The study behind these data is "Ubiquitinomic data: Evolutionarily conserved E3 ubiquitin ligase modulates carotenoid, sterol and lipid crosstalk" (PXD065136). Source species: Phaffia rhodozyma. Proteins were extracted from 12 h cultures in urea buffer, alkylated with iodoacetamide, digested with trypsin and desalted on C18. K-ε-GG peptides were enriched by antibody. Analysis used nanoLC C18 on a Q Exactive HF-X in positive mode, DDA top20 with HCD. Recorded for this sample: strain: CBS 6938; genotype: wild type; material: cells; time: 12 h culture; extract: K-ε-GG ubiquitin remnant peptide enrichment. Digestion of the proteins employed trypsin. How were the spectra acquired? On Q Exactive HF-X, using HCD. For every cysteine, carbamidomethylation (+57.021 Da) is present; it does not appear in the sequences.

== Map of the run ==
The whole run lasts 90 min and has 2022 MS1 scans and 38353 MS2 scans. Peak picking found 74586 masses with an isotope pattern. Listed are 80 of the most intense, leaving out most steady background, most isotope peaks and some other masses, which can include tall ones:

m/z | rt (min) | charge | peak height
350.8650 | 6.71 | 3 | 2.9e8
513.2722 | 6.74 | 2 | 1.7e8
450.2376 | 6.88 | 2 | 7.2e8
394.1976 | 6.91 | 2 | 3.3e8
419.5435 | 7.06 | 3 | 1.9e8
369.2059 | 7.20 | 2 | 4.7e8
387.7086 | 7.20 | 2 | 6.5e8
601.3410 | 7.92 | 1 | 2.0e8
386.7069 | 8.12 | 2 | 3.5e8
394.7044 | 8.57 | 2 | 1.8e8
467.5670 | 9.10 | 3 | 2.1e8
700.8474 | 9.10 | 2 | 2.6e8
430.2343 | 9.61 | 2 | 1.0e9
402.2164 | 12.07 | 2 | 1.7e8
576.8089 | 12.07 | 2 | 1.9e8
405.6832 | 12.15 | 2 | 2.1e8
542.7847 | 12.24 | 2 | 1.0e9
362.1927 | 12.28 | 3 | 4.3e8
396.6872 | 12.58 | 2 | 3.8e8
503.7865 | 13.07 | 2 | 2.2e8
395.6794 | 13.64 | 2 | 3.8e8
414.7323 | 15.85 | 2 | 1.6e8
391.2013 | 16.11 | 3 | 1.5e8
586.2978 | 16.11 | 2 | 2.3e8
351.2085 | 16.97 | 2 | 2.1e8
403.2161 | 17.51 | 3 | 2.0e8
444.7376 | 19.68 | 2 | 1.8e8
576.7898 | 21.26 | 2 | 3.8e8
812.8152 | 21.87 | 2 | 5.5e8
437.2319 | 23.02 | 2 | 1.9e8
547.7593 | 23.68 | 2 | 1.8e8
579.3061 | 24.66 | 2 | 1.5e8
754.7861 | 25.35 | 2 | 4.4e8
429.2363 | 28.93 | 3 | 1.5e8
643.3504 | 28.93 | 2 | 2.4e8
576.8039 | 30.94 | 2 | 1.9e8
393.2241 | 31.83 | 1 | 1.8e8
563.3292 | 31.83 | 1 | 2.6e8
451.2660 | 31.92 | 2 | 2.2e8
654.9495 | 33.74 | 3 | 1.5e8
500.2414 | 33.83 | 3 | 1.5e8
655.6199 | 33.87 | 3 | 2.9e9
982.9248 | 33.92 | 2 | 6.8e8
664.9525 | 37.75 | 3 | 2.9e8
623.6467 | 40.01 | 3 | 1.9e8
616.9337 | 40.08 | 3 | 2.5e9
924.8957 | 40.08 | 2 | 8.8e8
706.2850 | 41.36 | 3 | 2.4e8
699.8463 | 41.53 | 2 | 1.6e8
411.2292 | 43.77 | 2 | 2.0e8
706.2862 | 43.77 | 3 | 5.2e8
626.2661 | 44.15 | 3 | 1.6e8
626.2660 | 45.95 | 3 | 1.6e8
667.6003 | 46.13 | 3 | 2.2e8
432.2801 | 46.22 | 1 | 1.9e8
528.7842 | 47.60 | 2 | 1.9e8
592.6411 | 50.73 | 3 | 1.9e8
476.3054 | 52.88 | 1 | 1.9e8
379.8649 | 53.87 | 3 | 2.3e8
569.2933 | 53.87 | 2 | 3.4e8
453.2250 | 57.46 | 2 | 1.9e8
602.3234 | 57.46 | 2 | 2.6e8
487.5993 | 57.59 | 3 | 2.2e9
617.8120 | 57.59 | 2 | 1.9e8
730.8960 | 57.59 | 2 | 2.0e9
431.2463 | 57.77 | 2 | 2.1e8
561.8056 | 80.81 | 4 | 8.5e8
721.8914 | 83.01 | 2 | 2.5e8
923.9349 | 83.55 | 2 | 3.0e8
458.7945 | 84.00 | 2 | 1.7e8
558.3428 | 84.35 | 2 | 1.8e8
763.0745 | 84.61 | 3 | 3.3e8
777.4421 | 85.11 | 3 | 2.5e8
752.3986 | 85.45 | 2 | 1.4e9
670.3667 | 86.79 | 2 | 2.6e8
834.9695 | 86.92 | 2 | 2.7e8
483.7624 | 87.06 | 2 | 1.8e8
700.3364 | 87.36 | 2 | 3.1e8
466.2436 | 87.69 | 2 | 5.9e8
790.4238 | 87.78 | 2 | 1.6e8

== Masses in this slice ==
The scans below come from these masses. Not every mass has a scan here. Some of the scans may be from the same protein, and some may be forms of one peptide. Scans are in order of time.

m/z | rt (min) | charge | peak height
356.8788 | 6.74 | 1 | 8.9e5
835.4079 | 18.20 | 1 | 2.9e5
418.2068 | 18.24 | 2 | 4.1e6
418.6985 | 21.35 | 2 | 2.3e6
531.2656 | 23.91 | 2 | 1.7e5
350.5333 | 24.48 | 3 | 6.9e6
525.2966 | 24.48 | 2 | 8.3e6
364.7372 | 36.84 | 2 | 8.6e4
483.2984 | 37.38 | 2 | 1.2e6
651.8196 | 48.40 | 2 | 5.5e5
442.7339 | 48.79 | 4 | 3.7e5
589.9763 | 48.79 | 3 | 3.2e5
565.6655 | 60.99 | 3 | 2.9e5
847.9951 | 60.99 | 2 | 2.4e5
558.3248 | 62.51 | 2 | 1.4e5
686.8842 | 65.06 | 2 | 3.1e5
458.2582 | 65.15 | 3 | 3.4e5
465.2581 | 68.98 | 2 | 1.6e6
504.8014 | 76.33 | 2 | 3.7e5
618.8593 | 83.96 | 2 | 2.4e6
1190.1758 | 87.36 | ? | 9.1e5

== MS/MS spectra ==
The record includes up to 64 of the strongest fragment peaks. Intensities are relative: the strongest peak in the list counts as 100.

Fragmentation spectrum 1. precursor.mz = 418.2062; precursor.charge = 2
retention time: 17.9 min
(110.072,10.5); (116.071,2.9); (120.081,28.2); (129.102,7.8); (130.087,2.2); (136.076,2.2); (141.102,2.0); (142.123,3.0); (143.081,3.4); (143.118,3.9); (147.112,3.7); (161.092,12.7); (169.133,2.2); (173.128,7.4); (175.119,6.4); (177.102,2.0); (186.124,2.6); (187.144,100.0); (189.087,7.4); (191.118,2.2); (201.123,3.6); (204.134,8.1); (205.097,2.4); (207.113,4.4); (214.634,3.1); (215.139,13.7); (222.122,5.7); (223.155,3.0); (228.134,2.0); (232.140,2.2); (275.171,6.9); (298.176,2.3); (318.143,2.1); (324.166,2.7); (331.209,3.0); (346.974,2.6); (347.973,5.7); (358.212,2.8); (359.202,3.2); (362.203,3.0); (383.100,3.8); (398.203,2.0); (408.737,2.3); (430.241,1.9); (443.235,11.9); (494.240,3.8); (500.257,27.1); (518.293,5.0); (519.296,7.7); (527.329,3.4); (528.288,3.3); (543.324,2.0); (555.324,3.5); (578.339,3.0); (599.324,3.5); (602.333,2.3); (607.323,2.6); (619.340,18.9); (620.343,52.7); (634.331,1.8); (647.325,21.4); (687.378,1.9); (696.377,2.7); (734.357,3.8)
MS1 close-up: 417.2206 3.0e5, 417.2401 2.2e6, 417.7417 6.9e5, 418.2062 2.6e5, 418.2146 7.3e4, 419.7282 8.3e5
Likeliest peptide: TSFGPNGR 0.99
From: CCT-theta (A0A0F7SXH2, Phaffia rhodozyma)
Peak annotations:
| m/z | ion |
|---|---|
| 120.081 | imm. F |
| 161.092 | a2 |
| 175.119 | y1 |
| 189.087 | b2 |
| 222.122 | y4 2+ |
| 232.140 | y2 |
| 318.143 | b3-H2O |
| 324.166 | y6 2+ |
| 443.235 | y4 |
| 500.257 | y5 |
| 647.325 | y6 |
| 734.357 | y7 |
Apparently also in the isolation window: TITVGSAGK/2 at m/z 417.24, with y1 147.112, y2 204.134, b2 215.139, y3 275.171, y4 362.203, y6 518.293, y7 619.340

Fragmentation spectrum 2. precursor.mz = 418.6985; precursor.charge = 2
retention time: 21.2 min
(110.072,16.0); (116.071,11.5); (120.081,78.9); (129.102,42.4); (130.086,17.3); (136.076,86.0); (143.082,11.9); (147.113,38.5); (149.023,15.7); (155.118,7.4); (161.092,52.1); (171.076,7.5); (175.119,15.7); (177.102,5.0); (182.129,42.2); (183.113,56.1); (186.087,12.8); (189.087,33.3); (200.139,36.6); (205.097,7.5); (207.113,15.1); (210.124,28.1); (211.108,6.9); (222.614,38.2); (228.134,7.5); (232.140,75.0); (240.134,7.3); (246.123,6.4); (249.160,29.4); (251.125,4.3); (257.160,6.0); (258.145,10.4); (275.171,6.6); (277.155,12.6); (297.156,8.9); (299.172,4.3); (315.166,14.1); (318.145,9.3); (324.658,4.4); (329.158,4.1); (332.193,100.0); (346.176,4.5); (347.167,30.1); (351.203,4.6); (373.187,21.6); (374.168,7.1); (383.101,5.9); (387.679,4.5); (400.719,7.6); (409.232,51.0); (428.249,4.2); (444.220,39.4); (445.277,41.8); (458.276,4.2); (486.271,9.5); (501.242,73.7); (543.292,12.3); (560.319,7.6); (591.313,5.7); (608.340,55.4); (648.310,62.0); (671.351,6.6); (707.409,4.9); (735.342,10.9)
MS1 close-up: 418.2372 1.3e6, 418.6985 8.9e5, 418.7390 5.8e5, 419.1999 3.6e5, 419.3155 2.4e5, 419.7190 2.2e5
Against scan 1, the neutral mass is about 0.98 Da heavier. The peaks in common include that scan's b2, y1 and y2. Moved by the same mass, divided by the ion's charge: that scan's y4 to 444.220, y4 2+ to 222.614, y5 to 501.242, y6 to 648.310, y6 2+ to 324.658.
Likeliest peptide: TSFGPN(+0.98)GR 0.99
From: CCT-theta (A0A0F7SXH2, Phaffia rhodozyma)
Peak annotations:
| m/z | ion |
|---|---|
| 120.081 | imm. F |
| 161.092 | a2 |
| 171.076 | b2-H2O |
| 175.119 | y1 |
| 189.087 | b2 |
| 222.614 | y4 2+ |
| 232.140 | y2 |
| 251.125 | y5 2+ |
| 318.145 | b3-H2O |
| 324.658 | y6 2+ |
| 329.158 | y3-H2O |
| 347.167 | y3 |
| 444.220 | y4 |
| 501.242 | y5 |
| 648.310 | y6 |
| 735.342 | y7 |

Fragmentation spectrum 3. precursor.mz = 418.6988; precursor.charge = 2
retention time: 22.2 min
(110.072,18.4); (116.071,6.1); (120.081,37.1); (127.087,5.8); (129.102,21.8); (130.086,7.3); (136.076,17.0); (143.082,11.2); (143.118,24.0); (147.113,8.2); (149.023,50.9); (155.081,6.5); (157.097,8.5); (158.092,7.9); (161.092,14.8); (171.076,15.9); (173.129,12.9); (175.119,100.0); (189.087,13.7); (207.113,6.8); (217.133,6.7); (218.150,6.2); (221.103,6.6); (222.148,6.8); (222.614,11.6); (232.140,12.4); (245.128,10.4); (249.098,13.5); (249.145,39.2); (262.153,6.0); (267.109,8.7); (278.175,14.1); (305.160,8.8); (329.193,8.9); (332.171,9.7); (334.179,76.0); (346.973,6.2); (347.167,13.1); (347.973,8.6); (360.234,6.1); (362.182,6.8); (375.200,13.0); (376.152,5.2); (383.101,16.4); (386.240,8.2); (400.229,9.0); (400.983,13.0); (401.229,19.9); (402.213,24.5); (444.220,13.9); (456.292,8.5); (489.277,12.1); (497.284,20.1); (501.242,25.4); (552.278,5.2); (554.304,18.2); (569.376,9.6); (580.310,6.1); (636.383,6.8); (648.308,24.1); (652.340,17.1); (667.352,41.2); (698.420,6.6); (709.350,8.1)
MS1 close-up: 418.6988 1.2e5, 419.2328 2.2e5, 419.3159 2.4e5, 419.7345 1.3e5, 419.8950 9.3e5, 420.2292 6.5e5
The same precursor as scan 2. Recurring here: scan 2's b2, y1, y2, y3, y4, y4 2+, y5 and y6.
Likeliest peptide: TSFGPN(+0.98)GR 0.98
From: CCT-theta (A0A0F7SXH2, Phaffia rhodozyma)
Peak annotations:
| m/z | ion |
|---|---|
| 120.081 | imm. F |
| 158.092 | y1-NH3 |
| 161.092 | a2 |
| 171.076 | b2-H2O |
| 175.119 | y1 |
| 189.087 | b2 |
| 222.614 | y4 2+ |
| 232.140 | y2 |
| 347.167 | y3 |
| 444.220 | y4 |
| 501.242 | y5 |
| 648.308 | y6 |

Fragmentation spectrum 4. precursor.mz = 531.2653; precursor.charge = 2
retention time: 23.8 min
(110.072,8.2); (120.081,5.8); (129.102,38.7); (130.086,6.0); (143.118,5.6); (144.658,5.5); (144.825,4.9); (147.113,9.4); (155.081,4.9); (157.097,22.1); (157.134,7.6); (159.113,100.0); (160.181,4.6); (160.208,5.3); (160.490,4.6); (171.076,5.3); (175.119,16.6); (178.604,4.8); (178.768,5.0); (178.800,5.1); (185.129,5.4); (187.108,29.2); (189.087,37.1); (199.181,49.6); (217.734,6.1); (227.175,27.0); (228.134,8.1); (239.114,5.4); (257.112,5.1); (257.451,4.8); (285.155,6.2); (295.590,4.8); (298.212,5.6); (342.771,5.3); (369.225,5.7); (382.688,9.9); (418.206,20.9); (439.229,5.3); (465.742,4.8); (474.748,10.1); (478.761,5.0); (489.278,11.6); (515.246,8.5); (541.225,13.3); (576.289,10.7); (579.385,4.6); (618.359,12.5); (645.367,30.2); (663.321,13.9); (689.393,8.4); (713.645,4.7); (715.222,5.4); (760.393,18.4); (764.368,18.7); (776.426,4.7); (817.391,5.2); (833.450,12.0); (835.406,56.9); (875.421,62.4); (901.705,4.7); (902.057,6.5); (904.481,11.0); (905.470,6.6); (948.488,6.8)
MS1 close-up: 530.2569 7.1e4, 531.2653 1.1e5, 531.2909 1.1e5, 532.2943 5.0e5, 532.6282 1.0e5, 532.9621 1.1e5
Likeliest peptide: SVDDGVNTVR 0.99
From: CCT-theta (A0A0F7SXH2, Phaffia rhodozyma)
Peak annotations:
| m/z | ion |
|---|---|
| 159.113 | a2 |
| 175.119 | y1 |
| 187.108 | b2 |
| 489.278 | y4 |
| 645.367 | y6 |
| 760.393 | y7 |
| 875.421 | y8 |

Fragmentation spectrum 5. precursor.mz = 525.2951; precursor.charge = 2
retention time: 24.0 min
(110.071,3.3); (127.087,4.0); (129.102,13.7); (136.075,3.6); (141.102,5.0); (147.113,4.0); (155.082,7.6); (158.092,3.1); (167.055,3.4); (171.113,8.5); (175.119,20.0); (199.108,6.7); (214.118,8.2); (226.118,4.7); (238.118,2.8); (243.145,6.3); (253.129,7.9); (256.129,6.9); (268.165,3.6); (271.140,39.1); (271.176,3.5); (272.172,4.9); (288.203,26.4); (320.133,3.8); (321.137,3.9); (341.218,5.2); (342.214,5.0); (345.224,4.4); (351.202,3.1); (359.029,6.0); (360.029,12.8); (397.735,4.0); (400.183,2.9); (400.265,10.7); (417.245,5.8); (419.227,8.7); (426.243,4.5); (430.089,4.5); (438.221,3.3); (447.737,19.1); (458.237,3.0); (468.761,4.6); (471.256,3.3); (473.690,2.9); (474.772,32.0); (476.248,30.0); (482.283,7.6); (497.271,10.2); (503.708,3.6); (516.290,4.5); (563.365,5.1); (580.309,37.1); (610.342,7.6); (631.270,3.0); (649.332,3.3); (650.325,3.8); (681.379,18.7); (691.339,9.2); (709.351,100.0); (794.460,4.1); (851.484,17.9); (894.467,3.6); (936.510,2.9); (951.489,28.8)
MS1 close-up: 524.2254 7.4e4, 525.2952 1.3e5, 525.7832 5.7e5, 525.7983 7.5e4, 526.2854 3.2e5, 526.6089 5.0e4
Likeliest peptide: TPGLAQHGIR 0.99
From: CCT-theta (A0A0F7SXH2, Phaffia rhodozyma)
Peak annotations:
| m/z | ion |
|---|---|
| 110.071 | imm. H |
| 158.092 | y1-NH3 |
| 171.113 | a2 |
| 175.119 | y1 |
| 199.108 | b2 |
| 238.118 | b3-H2O |
| 256.129 | b3 |
| 268.165 | internal-PGL |
| 271.176 | y2-NH3 |
| 288.203 | y2 |
| 345.224 | y3 |
| 351.202 | b4-H2O |
| 397.735 | y7 2+ |
| 426.243 | y8 2+ |
| 474.772 | y9 2+ |
| 482.283 | y4 |
| 516.290 | p-H2O 2+ |
| 610.342 | y5 |
| 681.379 | y6 |
| 794.460 | y7 |
| 851.484 | y8 |

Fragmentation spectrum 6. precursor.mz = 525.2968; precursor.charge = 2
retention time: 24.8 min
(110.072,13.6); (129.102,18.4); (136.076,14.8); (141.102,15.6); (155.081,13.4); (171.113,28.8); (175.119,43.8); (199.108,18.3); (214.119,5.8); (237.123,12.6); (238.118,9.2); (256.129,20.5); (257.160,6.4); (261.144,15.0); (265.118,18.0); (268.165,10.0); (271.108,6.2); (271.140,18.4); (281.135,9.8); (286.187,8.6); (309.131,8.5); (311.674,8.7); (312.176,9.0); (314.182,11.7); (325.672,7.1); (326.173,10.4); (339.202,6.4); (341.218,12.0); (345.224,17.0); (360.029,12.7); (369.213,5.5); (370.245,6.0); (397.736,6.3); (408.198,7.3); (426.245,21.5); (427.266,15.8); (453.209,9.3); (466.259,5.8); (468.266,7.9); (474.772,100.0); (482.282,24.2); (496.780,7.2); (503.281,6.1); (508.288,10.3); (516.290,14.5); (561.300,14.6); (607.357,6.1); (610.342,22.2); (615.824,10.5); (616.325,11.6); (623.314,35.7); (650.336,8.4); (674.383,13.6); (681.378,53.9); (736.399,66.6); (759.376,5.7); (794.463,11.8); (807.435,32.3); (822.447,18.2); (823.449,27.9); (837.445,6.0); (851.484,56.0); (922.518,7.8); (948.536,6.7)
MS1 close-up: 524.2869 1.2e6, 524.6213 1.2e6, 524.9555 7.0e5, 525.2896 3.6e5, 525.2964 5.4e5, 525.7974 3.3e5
The same precursor as scan 5. Shared peaks include that scan's y4, y5, y6, y7, y7 2+, y8, y8 2+ and y9 2+.
Likeliest peptide: TPGLAQHGIR 0.99
From: CCT-theta (A0A0F7SXH2, Phaffia rhodozyma)
Peak annotations:
| m/z | ion |
|---|---|
| 110.072 | imm. H |
| 155.081 | internal-PG |
| 171.113 | a2 |
| 175.119 | y1 |
| 199.108 | b2 |
| 238.118 | b3-H2O |
| 256.129 | b3 |
| 268.165 | internal-PGL |
| 339.202 | internal-PGLA |
| 341.218 | a4 |
| 345.224 | y3 |
| 369.213 | b4 |
| 397.736 | y7 2+ |
| 426.245 | y8 2+ |
| 466.259 | y9-NH3 2+ |
| 474.772 | y9 2+ |
| 482.282 | y4 |
| 516.290 | p-H2O 2+ |
| 610.342 | y5 |
| 681.378 | y6 |
| 794.463 | y7 |
| 851.484 | y8 |
| 948.536 | y9 |

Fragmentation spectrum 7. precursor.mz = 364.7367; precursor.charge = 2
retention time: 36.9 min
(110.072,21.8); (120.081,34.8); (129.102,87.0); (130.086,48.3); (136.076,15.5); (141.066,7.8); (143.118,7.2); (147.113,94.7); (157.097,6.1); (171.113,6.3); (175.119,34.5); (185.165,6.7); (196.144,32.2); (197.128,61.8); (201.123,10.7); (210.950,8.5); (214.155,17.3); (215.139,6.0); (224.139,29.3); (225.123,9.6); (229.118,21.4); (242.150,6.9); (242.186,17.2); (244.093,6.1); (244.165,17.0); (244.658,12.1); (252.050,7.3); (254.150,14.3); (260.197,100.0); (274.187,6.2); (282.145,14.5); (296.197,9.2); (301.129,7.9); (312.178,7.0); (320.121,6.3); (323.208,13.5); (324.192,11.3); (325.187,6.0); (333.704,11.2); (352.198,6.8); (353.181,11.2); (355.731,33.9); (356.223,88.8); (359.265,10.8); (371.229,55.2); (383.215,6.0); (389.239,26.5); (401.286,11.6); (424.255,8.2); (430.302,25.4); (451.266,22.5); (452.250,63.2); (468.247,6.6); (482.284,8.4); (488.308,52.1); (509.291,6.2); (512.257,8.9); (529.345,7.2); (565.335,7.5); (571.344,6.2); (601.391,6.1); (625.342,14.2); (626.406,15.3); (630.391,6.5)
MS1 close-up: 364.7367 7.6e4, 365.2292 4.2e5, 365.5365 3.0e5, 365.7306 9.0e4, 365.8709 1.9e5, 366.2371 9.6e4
Likeliest peptide: QGIAVLK 0.95
From: CCT-theta (A0A0F7SXH2, Phaffia rhodozyma)
Peak annotations:
| m/z | ion |
|---|---|
| 129.102 | y1-H2O |
| 130.086 | y1-NH3 |
| 147.113 | y1 |
| 242.150 | internal-GIA |
| 242.186 | y2-H2O |
| 260.197 | y2 |
| 282.145 | b3-NH3 |
| 352.198 | b4-H2O |
| 353.181 | b4-NH3 |
| 355.731 | p-H2O 2+ |
| 356.223 | p-NH3 2+ |
| 359.265 | y3 |
| 430.302 | y4 |
| 451.266 | b5-H2O |
| 452.250 | b5-NH3 |
| 565.335 | b6-NH3 |

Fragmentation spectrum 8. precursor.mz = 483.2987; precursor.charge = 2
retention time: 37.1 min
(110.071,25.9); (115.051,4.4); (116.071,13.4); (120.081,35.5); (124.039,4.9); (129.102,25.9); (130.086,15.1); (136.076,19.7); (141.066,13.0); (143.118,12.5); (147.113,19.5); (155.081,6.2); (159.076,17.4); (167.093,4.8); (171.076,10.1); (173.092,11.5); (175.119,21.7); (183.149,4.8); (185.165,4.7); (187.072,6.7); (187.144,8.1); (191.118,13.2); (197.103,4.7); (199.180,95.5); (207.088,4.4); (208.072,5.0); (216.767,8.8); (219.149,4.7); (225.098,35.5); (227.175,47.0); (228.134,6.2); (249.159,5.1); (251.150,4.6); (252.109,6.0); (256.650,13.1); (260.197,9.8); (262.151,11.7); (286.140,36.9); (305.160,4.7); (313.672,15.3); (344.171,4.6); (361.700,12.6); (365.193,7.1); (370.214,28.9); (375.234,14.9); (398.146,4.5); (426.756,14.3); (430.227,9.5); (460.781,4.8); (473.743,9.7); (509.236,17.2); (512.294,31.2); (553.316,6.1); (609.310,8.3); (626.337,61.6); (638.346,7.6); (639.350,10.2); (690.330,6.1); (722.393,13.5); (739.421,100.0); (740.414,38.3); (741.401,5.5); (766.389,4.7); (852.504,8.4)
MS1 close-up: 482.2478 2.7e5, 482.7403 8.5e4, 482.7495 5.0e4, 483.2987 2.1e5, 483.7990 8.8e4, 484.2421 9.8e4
Likeliest peptide: LIINHLSR 0.99
From: CCT-theta (A0A0F7SXH2, Phaffia rhodozyma)
Peak annotations:
| m/z | ion |
|---|---|
| 110.071 | imm. H |
| 175.119 | y1 |
| 199.180 | a2 |
| 227.175 | b2 |
| 228.134 | internal-IN |
| 251.150 | internal-HL |
| 252.109 | internal-NH |
| 256.650 | y4 2+ |
| 262.151 | y2 |
| 305.160 | y5-NH3 2+ |
| 313.672 | y5 2+ |
| 361.700 | y6-NH3 2+ |
| 365.193 | internal-INH |
| 370.214 | y6 2+ |
| 375.234 | y3 |
| 426.756 | y7 2+ |
| 512.294 | y4 |
| 609.310 | y5-NH3 |
| 626.337 | y5 |
| 722.393 | y6-NH3 |
| 739.421 | y6 |
| 852.504 | y7 |

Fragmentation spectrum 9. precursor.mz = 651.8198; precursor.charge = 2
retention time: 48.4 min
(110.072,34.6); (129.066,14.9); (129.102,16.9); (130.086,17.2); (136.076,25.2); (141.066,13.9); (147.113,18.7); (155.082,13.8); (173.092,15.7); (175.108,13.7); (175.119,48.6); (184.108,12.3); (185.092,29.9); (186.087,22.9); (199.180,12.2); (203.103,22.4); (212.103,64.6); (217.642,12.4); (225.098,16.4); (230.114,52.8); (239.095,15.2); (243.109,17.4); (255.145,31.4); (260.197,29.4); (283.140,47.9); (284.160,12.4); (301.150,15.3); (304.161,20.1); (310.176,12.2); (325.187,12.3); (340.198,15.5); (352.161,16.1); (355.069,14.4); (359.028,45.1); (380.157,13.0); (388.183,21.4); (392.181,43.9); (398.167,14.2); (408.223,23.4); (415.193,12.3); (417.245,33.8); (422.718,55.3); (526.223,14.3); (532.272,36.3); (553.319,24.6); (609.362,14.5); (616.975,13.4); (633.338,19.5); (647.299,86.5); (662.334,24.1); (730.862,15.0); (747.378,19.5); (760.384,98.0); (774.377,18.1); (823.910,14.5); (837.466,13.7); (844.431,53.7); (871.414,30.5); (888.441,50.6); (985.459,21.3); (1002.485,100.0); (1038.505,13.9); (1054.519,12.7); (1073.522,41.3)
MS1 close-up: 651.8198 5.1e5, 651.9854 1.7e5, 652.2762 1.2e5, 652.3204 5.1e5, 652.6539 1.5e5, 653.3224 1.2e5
Likeliest peptide: GATANQLDDLER 0.99
From: CCT-theta (A0A0F7SXH2, Phaffia rhodozyma)
Peak annotations:
| m/z | ion |
|---|---|
| 129.066 | b2 |
| 155.082 | internal-AT-H2O |
| 173.092 | internal-AT |
| 175.119 | y1 |
| 186.087 | internal-AN |
| 212.103 | b3-H2O |
| 230.114 | b3 |
| 243.109 | internal-NQ |
| 283.140 | b4-H2O |
| 301.150 | b4 |
| 304.161 | y2 |
| 398.167 | b5-NH3 |
| 415.193 | b5 |
| 417.245 | y3 |
| 526.223 | b6-NH3 |
| 532.272 | y4 |
| 647.299 | y5 |
| 760.384 | y6 |
| 871.414 | y7-NH3 |
| 888.441 | y7 |
| 985.459 | y8-NH3 |
| 1002.485 | y8 |
| 1073.522 | y9 |

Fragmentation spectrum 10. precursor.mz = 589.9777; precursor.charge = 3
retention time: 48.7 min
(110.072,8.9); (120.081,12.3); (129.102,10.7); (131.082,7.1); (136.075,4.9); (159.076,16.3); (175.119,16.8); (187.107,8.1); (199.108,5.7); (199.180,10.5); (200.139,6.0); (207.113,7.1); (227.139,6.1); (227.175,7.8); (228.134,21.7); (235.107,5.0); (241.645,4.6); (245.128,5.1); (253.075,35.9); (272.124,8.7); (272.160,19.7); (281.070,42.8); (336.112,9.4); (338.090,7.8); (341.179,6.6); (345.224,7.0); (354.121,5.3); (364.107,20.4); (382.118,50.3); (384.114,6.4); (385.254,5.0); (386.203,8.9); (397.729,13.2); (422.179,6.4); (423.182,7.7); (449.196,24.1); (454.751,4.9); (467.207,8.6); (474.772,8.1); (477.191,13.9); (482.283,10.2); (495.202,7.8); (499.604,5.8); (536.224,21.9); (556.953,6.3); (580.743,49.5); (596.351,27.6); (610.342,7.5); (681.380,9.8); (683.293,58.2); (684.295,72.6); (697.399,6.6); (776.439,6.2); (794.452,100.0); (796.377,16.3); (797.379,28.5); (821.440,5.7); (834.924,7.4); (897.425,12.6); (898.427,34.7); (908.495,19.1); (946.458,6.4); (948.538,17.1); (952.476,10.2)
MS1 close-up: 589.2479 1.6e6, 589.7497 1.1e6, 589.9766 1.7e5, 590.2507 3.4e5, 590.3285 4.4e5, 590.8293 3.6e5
Against scan 6, this peptide measures about 718.33 Da heavier. Shared peaks include scan 6's y1, y3, y4, y5, y6, y9 and y9 2+.
Likeliest peptide: VGDFGDKTPGLAQHGIR 0.99
From: CCT-theta (A0A0F7SXH2, Phaffia rhodozyma)
Peak annotations:
| m/z | ion |
|---|---|
| 110.072 | imm. H |
| 120.081 | imm. F |
| 129.102 | a2 |
| 175.119 | y1 |
| 241.645 | y4 2+ |
| 272.124 | b3 |
| 345.224 | y3 |
| 474.772 | y9 2+ |
| 482.283 | y4 |
| 499.604 | y14 3+ |
| 556.953 | y16 3+ |
| 610.342 | y5 |
| 681.380 | y6 |
| 834.924 | y16 2+ |
| 948.538 | y9 |
Apparently also in the isolation window: SALNPTPNPLR/2 at m/z 590.33, with b2 159.076, b3 272.160, y3 385.254, b4 386.203, y5 596.351, y6 697.399, y7 794.452, y8 908.495

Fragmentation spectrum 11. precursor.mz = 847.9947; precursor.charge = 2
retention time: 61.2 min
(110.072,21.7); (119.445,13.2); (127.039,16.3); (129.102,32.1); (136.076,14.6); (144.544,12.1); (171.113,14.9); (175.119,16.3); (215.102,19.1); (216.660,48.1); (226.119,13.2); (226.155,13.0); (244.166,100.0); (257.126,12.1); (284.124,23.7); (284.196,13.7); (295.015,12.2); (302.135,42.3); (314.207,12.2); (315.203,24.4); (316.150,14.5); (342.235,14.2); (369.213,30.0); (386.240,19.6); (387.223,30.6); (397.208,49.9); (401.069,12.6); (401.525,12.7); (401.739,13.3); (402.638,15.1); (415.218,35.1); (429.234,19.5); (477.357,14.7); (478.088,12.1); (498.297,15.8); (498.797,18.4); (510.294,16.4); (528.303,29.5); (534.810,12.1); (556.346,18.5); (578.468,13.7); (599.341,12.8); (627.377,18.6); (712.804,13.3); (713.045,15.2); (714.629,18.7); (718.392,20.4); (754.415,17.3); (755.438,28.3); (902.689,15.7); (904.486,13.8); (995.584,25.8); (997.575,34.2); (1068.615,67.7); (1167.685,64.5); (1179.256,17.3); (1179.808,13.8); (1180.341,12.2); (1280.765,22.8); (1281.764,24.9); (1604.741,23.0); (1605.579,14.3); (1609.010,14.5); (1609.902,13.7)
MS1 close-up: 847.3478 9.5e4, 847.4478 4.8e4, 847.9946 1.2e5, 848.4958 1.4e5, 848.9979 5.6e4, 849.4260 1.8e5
Likeliest peptide: VDSIIVAK(+114.04)QAGIAAPK 0.99
From: CCT-theta (A0A0F7SXH2, Phaffia rhodozyma)
Peak annotations:
| m/z | ion |
|---|---|
| 129.102 | y1-H2O |
| 171.113 | internal-VA |
| 215.102 | b2 |
| 226.155 | y2-H2O |
| 244.166 | y2 |
| 257.126 | internal-QAG |
| 284.124 | b3-H2O |
| 284.196 | internal-IVA |
| 302.135 | b3 |
| 314.207 | internal-SII |
| 315.203 | y3 |
| 316.150 | internal-DSI |
| 369.213 | y4-NH3 |
| 386.240 | y4 |
| 387.223 | a4 |
| 397.208 | b4-H2O |
| 415.218 | b4 |
| 429.234 | internal-DSII |
| 510.294 | b5-H2O |
| 528.303 | b5 |
| 534.810 | b9 2+ |
| 556.346 | y6 |
| 627.377 | b6 |
| 755.438 | y8 |
| 997.575 | y9 |
| 1068.615 | b9 |
| 1167.685 | y11 |
| 1280.765 | y12 |
| 1281.764 | y12 iso1 |

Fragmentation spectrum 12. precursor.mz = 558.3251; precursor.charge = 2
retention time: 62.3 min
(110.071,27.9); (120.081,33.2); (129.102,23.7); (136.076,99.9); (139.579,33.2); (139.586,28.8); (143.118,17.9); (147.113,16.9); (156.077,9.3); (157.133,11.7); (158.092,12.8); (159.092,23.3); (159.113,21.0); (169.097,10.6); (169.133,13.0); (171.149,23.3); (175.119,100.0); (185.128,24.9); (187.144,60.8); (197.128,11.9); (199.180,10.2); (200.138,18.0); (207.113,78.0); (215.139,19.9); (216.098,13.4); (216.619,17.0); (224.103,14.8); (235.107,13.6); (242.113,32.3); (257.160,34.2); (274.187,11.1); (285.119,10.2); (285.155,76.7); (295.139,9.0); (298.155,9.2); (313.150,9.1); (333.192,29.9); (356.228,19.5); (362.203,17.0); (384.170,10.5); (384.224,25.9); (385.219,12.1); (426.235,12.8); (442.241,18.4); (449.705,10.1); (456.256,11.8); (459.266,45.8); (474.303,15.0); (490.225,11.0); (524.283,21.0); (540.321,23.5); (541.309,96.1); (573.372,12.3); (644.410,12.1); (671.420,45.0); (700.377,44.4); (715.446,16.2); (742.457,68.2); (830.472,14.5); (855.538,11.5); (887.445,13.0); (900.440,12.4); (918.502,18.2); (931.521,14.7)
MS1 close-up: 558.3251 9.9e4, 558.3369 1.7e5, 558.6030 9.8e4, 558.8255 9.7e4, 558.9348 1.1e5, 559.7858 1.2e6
Likeliest peptide: LATDAAVSVLR 0.90
From: CCT-theta (A0A0F7SXH2, Phaffia rhodozyma)
Peak annotations:
| m/z | ion |
|---|---|
| 157.133 | a2 |
| 158.092 | y1-NH3 |
| 175.119 | y1 |
| 185.128 | b2 |
| 474.303 | y4 |
| 573.372 | y5 |
| 644.410 | y6 |
| 715.446 | y7 |
| 830.472 | y8 |
| 931.521 | y9 |

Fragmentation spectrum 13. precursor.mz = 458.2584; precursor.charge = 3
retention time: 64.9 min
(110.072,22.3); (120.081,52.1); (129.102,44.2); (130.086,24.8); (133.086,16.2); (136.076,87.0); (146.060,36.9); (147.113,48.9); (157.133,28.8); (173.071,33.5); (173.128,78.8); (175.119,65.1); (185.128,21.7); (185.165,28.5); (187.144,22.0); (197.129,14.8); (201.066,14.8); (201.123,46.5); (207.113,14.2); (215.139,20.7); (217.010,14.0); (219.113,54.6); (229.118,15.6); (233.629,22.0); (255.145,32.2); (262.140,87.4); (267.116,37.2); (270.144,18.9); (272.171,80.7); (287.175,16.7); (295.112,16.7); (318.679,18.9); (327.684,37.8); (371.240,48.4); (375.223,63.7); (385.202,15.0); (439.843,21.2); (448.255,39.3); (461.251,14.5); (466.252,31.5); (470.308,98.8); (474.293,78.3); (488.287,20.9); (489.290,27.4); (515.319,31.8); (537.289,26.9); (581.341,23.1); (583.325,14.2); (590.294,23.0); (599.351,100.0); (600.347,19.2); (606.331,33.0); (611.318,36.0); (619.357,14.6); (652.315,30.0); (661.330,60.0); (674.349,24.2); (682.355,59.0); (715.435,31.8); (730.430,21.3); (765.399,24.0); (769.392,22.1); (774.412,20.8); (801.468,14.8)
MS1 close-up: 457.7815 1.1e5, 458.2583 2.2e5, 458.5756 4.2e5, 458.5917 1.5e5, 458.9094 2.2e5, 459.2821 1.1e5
Likeliest peptide: K(+114.04)FAEALEVVPR 0.99
From: CCT-theta (A0A0F7SXH2, Phaffia rhodozyma)
Peak annotations:
| m/z | ion |
|---|---|
| 120.081 | imm. F |
| 175.119 | y1 |
| 255.145 | y2-NH3 |
| 272.171 | y2 |
| 371.240 | y3 |
| 461.251 | b3 |
| 470.308 | y4 |
| 581.341 | y5-H2O |
| 590.294 | b4 |
| 599.351 | y5 |
| 661.330 | b5 |
| 774.412 | b6 |

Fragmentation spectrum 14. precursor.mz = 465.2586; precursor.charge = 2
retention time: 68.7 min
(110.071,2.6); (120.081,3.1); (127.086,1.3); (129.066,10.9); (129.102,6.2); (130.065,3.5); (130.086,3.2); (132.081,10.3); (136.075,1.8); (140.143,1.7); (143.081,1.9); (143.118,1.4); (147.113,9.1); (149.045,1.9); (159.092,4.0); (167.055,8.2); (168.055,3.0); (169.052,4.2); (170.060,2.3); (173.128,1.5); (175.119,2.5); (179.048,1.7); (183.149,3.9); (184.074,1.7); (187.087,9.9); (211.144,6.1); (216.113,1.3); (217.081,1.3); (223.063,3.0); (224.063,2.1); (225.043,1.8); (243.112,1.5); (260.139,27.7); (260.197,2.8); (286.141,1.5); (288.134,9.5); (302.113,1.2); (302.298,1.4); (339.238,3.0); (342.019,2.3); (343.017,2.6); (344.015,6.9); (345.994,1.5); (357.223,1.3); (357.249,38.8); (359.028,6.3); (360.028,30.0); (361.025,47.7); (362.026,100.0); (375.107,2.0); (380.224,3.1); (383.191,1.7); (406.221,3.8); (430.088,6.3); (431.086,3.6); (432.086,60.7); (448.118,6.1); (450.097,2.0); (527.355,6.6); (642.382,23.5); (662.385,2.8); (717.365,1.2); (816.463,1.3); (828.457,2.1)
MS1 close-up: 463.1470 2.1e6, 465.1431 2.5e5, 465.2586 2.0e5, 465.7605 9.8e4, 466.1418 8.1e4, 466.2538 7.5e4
Likeliest peptide: TWDGIPLK 0.99
From: Dihydrofolate reductase (A0A0F7SGG4, Phaffia rhodozyma)
Peak annotations:
| m/z | ion |
|---|---|
| 129.102 | y1-H2O |
| 130.086 | y1-NH3 |
| 147.113 | y1 |
| 159.092 | imm. W |
| 260.139 | a2 |
| 260.197 | y2 |
| 286.141 | internal-DGI |
| 288.134 | b2 |
| 339.238 | y3-H2O |
| 357.249 | y3 |
| 383.191 | internal-DGIP |
| 406.221 | y7-NH3 2+ |
| 527.355 | y5 |
| 642.382 | y6 |
| 828.457 | y7 |

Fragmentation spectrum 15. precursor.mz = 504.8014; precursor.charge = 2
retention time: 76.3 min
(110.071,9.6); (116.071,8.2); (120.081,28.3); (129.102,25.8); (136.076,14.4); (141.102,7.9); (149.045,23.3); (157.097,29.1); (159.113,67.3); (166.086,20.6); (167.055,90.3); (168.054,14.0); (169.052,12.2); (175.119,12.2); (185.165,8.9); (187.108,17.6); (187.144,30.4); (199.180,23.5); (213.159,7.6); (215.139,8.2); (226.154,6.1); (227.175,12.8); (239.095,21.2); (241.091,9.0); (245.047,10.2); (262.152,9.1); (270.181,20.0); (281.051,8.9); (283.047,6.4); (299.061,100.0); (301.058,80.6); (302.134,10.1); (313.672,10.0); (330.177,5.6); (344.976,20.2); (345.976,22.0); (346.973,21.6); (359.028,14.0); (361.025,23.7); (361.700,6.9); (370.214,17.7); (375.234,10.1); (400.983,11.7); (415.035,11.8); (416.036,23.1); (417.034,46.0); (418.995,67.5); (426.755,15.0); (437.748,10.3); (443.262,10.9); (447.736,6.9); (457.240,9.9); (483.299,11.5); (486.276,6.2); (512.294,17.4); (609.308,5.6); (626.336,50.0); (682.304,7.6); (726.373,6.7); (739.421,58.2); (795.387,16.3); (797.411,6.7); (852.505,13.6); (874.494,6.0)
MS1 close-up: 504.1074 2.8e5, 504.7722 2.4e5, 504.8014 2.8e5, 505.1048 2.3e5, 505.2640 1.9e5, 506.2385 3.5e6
Against scan 8, the neutral mass is about 43.01 Da heavier. Recurring here: that scan's y3, y4, y5, y5 2+, y6, y6 2+, y7 and y7 2+. Shifted by that mass: that scan's b2 to 270.181.
Likeliest peptide: (+43.01)-LIINHLSR 0.85 / none of these 0.15
From: CCT-theta (A0A0F7SXH2, Phaffia rhodozyma)
Peak annotations:
| m/z | ion |
|---|---|
| 110.071 | imm. H |
| 129.102 | a1 |
| 157.097 | b1 |
| 175.119 | y1 |
| 262.152 | y2 |
| 270.181 | b2 |
| 313.672 | y5 2+ |
| 361.700 | y6-NH3 2+ |
| 370.214 | y6 2+ |
| 375.234 | y3 |
| 426.755 | y7 2+ |
| 512.294 | y4 |
| 609.308 | y5-NH3 |
| 626.336 | y5 |
| 739.421 | y6 |
| 852.505 | y7 |

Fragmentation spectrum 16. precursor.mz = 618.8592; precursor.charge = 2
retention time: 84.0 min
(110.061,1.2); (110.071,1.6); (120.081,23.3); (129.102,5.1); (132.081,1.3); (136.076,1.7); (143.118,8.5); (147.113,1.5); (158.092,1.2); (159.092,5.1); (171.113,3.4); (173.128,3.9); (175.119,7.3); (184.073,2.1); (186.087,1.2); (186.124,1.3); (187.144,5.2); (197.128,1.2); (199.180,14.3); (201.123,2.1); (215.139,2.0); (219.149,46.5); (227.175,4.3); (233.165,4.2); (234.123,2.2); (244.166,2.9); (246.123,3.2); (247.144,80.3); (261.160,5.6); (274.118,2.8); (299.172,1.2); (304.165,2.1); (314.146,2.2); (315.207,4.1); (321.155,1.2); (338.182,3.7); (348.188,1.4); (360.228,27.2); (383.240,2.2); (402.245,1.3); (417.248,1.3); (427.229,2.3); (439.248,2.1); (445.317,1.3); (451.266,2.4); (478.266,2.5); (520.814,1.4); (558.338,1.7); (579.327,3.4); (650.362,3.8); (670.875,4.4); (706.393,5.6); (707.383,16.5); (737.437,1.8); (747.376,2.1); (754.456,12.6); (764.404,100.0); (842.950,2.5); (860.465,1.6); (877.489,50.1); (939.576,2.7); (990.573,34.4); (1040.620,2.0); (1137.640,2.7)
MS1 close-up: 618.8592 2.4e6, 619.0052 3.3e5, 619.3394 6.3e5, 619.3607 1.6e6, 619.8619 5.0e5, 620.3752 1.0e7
Likeliest peptide: VFLIGGAQIYR 0.99
From: Dihydrofolate reductase (A0A0F7SGG4, Phaffia rhodozyma)
Peak annotations:
| m/z | ion |
|---|---|
| 120.081 | imm. F |
| 136.076 | imm. Y |
| 143.118 | internal-IG-CO |
| 158.092 | y1-NH3 |
| 171.113 | internal-IG |
| 175.119 | y1 |
| 186.087 | internal-GGA |
| 199.180 | internal-LI-CO |
| 219.149 | a2 |
| 227.175 | internal-LI |
| 233.165 | internal-FL-CO |
| 247.144 | b2 |
| 261.160 | internal-FL |
| 299.172 | internal-IGGA |
| 314.146 | internal-GGAQ |
| 321.155 | y2-NH3 |
| 338.182 | y2 |
| 360.228 | b3 |
| 439.248 | y8 2+ |
| 451.266 | y3 |
| 579.327 | y4 |
| 650.362 | y5 |
| 707.383 | y6 |
| 747.376 | y7-NH3 |
| 764.404 | y7 |
| 860.465 | y8-NH3 |
| 877.489 | y8 |
| 990.573 | y9 |
| 1137.640 | y10 |

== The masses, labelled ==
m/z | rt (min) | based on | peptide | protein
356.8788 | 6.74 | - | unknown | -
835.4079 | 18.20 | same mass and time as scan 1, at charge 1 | TSFGPNGR | CCT-theta (A0A0F7SXH2)
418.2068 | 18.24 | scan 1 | TSFGPNGR | CCT-theta (A0A0F7SXH2)
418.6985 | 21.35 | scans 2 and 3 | TSFGPN(+0.98)GR | CCT-theta (A0A0F7SXH2)
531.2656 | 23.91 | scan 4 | SVDDGVNTVR | CCT-theta (A0A0F7SXH2)
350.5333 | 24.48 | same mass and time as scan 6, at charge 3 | TPGLAQHGIR | CCT-theta (A0A0F7SXH2)
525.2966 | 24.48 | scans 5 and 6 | TPGLAQHGIR | CCT-theta (A0A0F7SXH2)
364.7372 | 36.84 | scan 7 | QGIAVLK | CCT-theta (A0A0F7SXH2)
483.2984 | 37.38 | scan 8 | LIINHLSR | CCT-theta (A0A0F7SXH2)
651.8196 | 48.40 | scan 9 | GATANQLDDLER | CCT-theta (A0A0F7SXH2)
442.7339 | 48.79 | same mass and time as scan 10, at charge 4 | VGDFGDKTPGLAQHGIR | CCT-theta (A0A0F7SXH2)
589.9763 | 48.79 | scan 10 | VGDFGDKTPGLAQHGIR | CCT-theta (A0A0F7SXH2)
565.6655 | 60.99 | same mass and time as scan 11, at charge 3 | VDSIIVAK(+114.04)QAGIAAPK | CCT-theta (A0A0F7SXH2)
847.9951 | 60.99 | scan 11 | VDSIIVAK(+114.04)QAGIAAPK | CCT-theta (A0A0F7SXH2)
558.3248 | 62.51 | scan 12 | LATDAAVSVLR | CCT-theta (A0A0F7SXH2)
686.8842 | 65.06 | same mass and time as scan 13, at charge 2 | K(+114.04)FAEALEVVPR | CCT-theta (A0A0F7SXH2)
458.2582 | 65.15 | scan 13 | K(+114.04)FAEALEVVPR | CCT-theta (A0A0F7SXH2)
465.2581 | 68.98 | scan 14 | TWDGIPLK | Dihydrofolate reductase (A0A0F7SGG4)
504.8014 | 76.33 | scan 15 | (+43.01)-LIINHLSR | CCT-theta (A0A0F7SXH2)
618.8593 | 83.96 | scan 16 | VFLIGGAQIYR | Dihydrofolate reductase (A0A0F7SGG4)
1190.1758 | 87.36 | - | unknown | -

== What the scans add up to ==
- Scans 1, 2, 3, 4, 5, 6, 7, 8, 9, 10, 11, 12, 13 and 15: 10 peptides of CCT-theta (A0A0F7SXH2, Phaffia rhodozyma). These scans cover residues 43-50, 53-60, 307-313, 379-400, 423-450 and 510-536 of its 544 residues.
- Scans 14 and 16: 2 peptides of Dihydrofolate reductase (A0A0F7SGG4, Phaffia rhodozyma). These scans cover residues 35-42 and 93-103 of its 184 residues.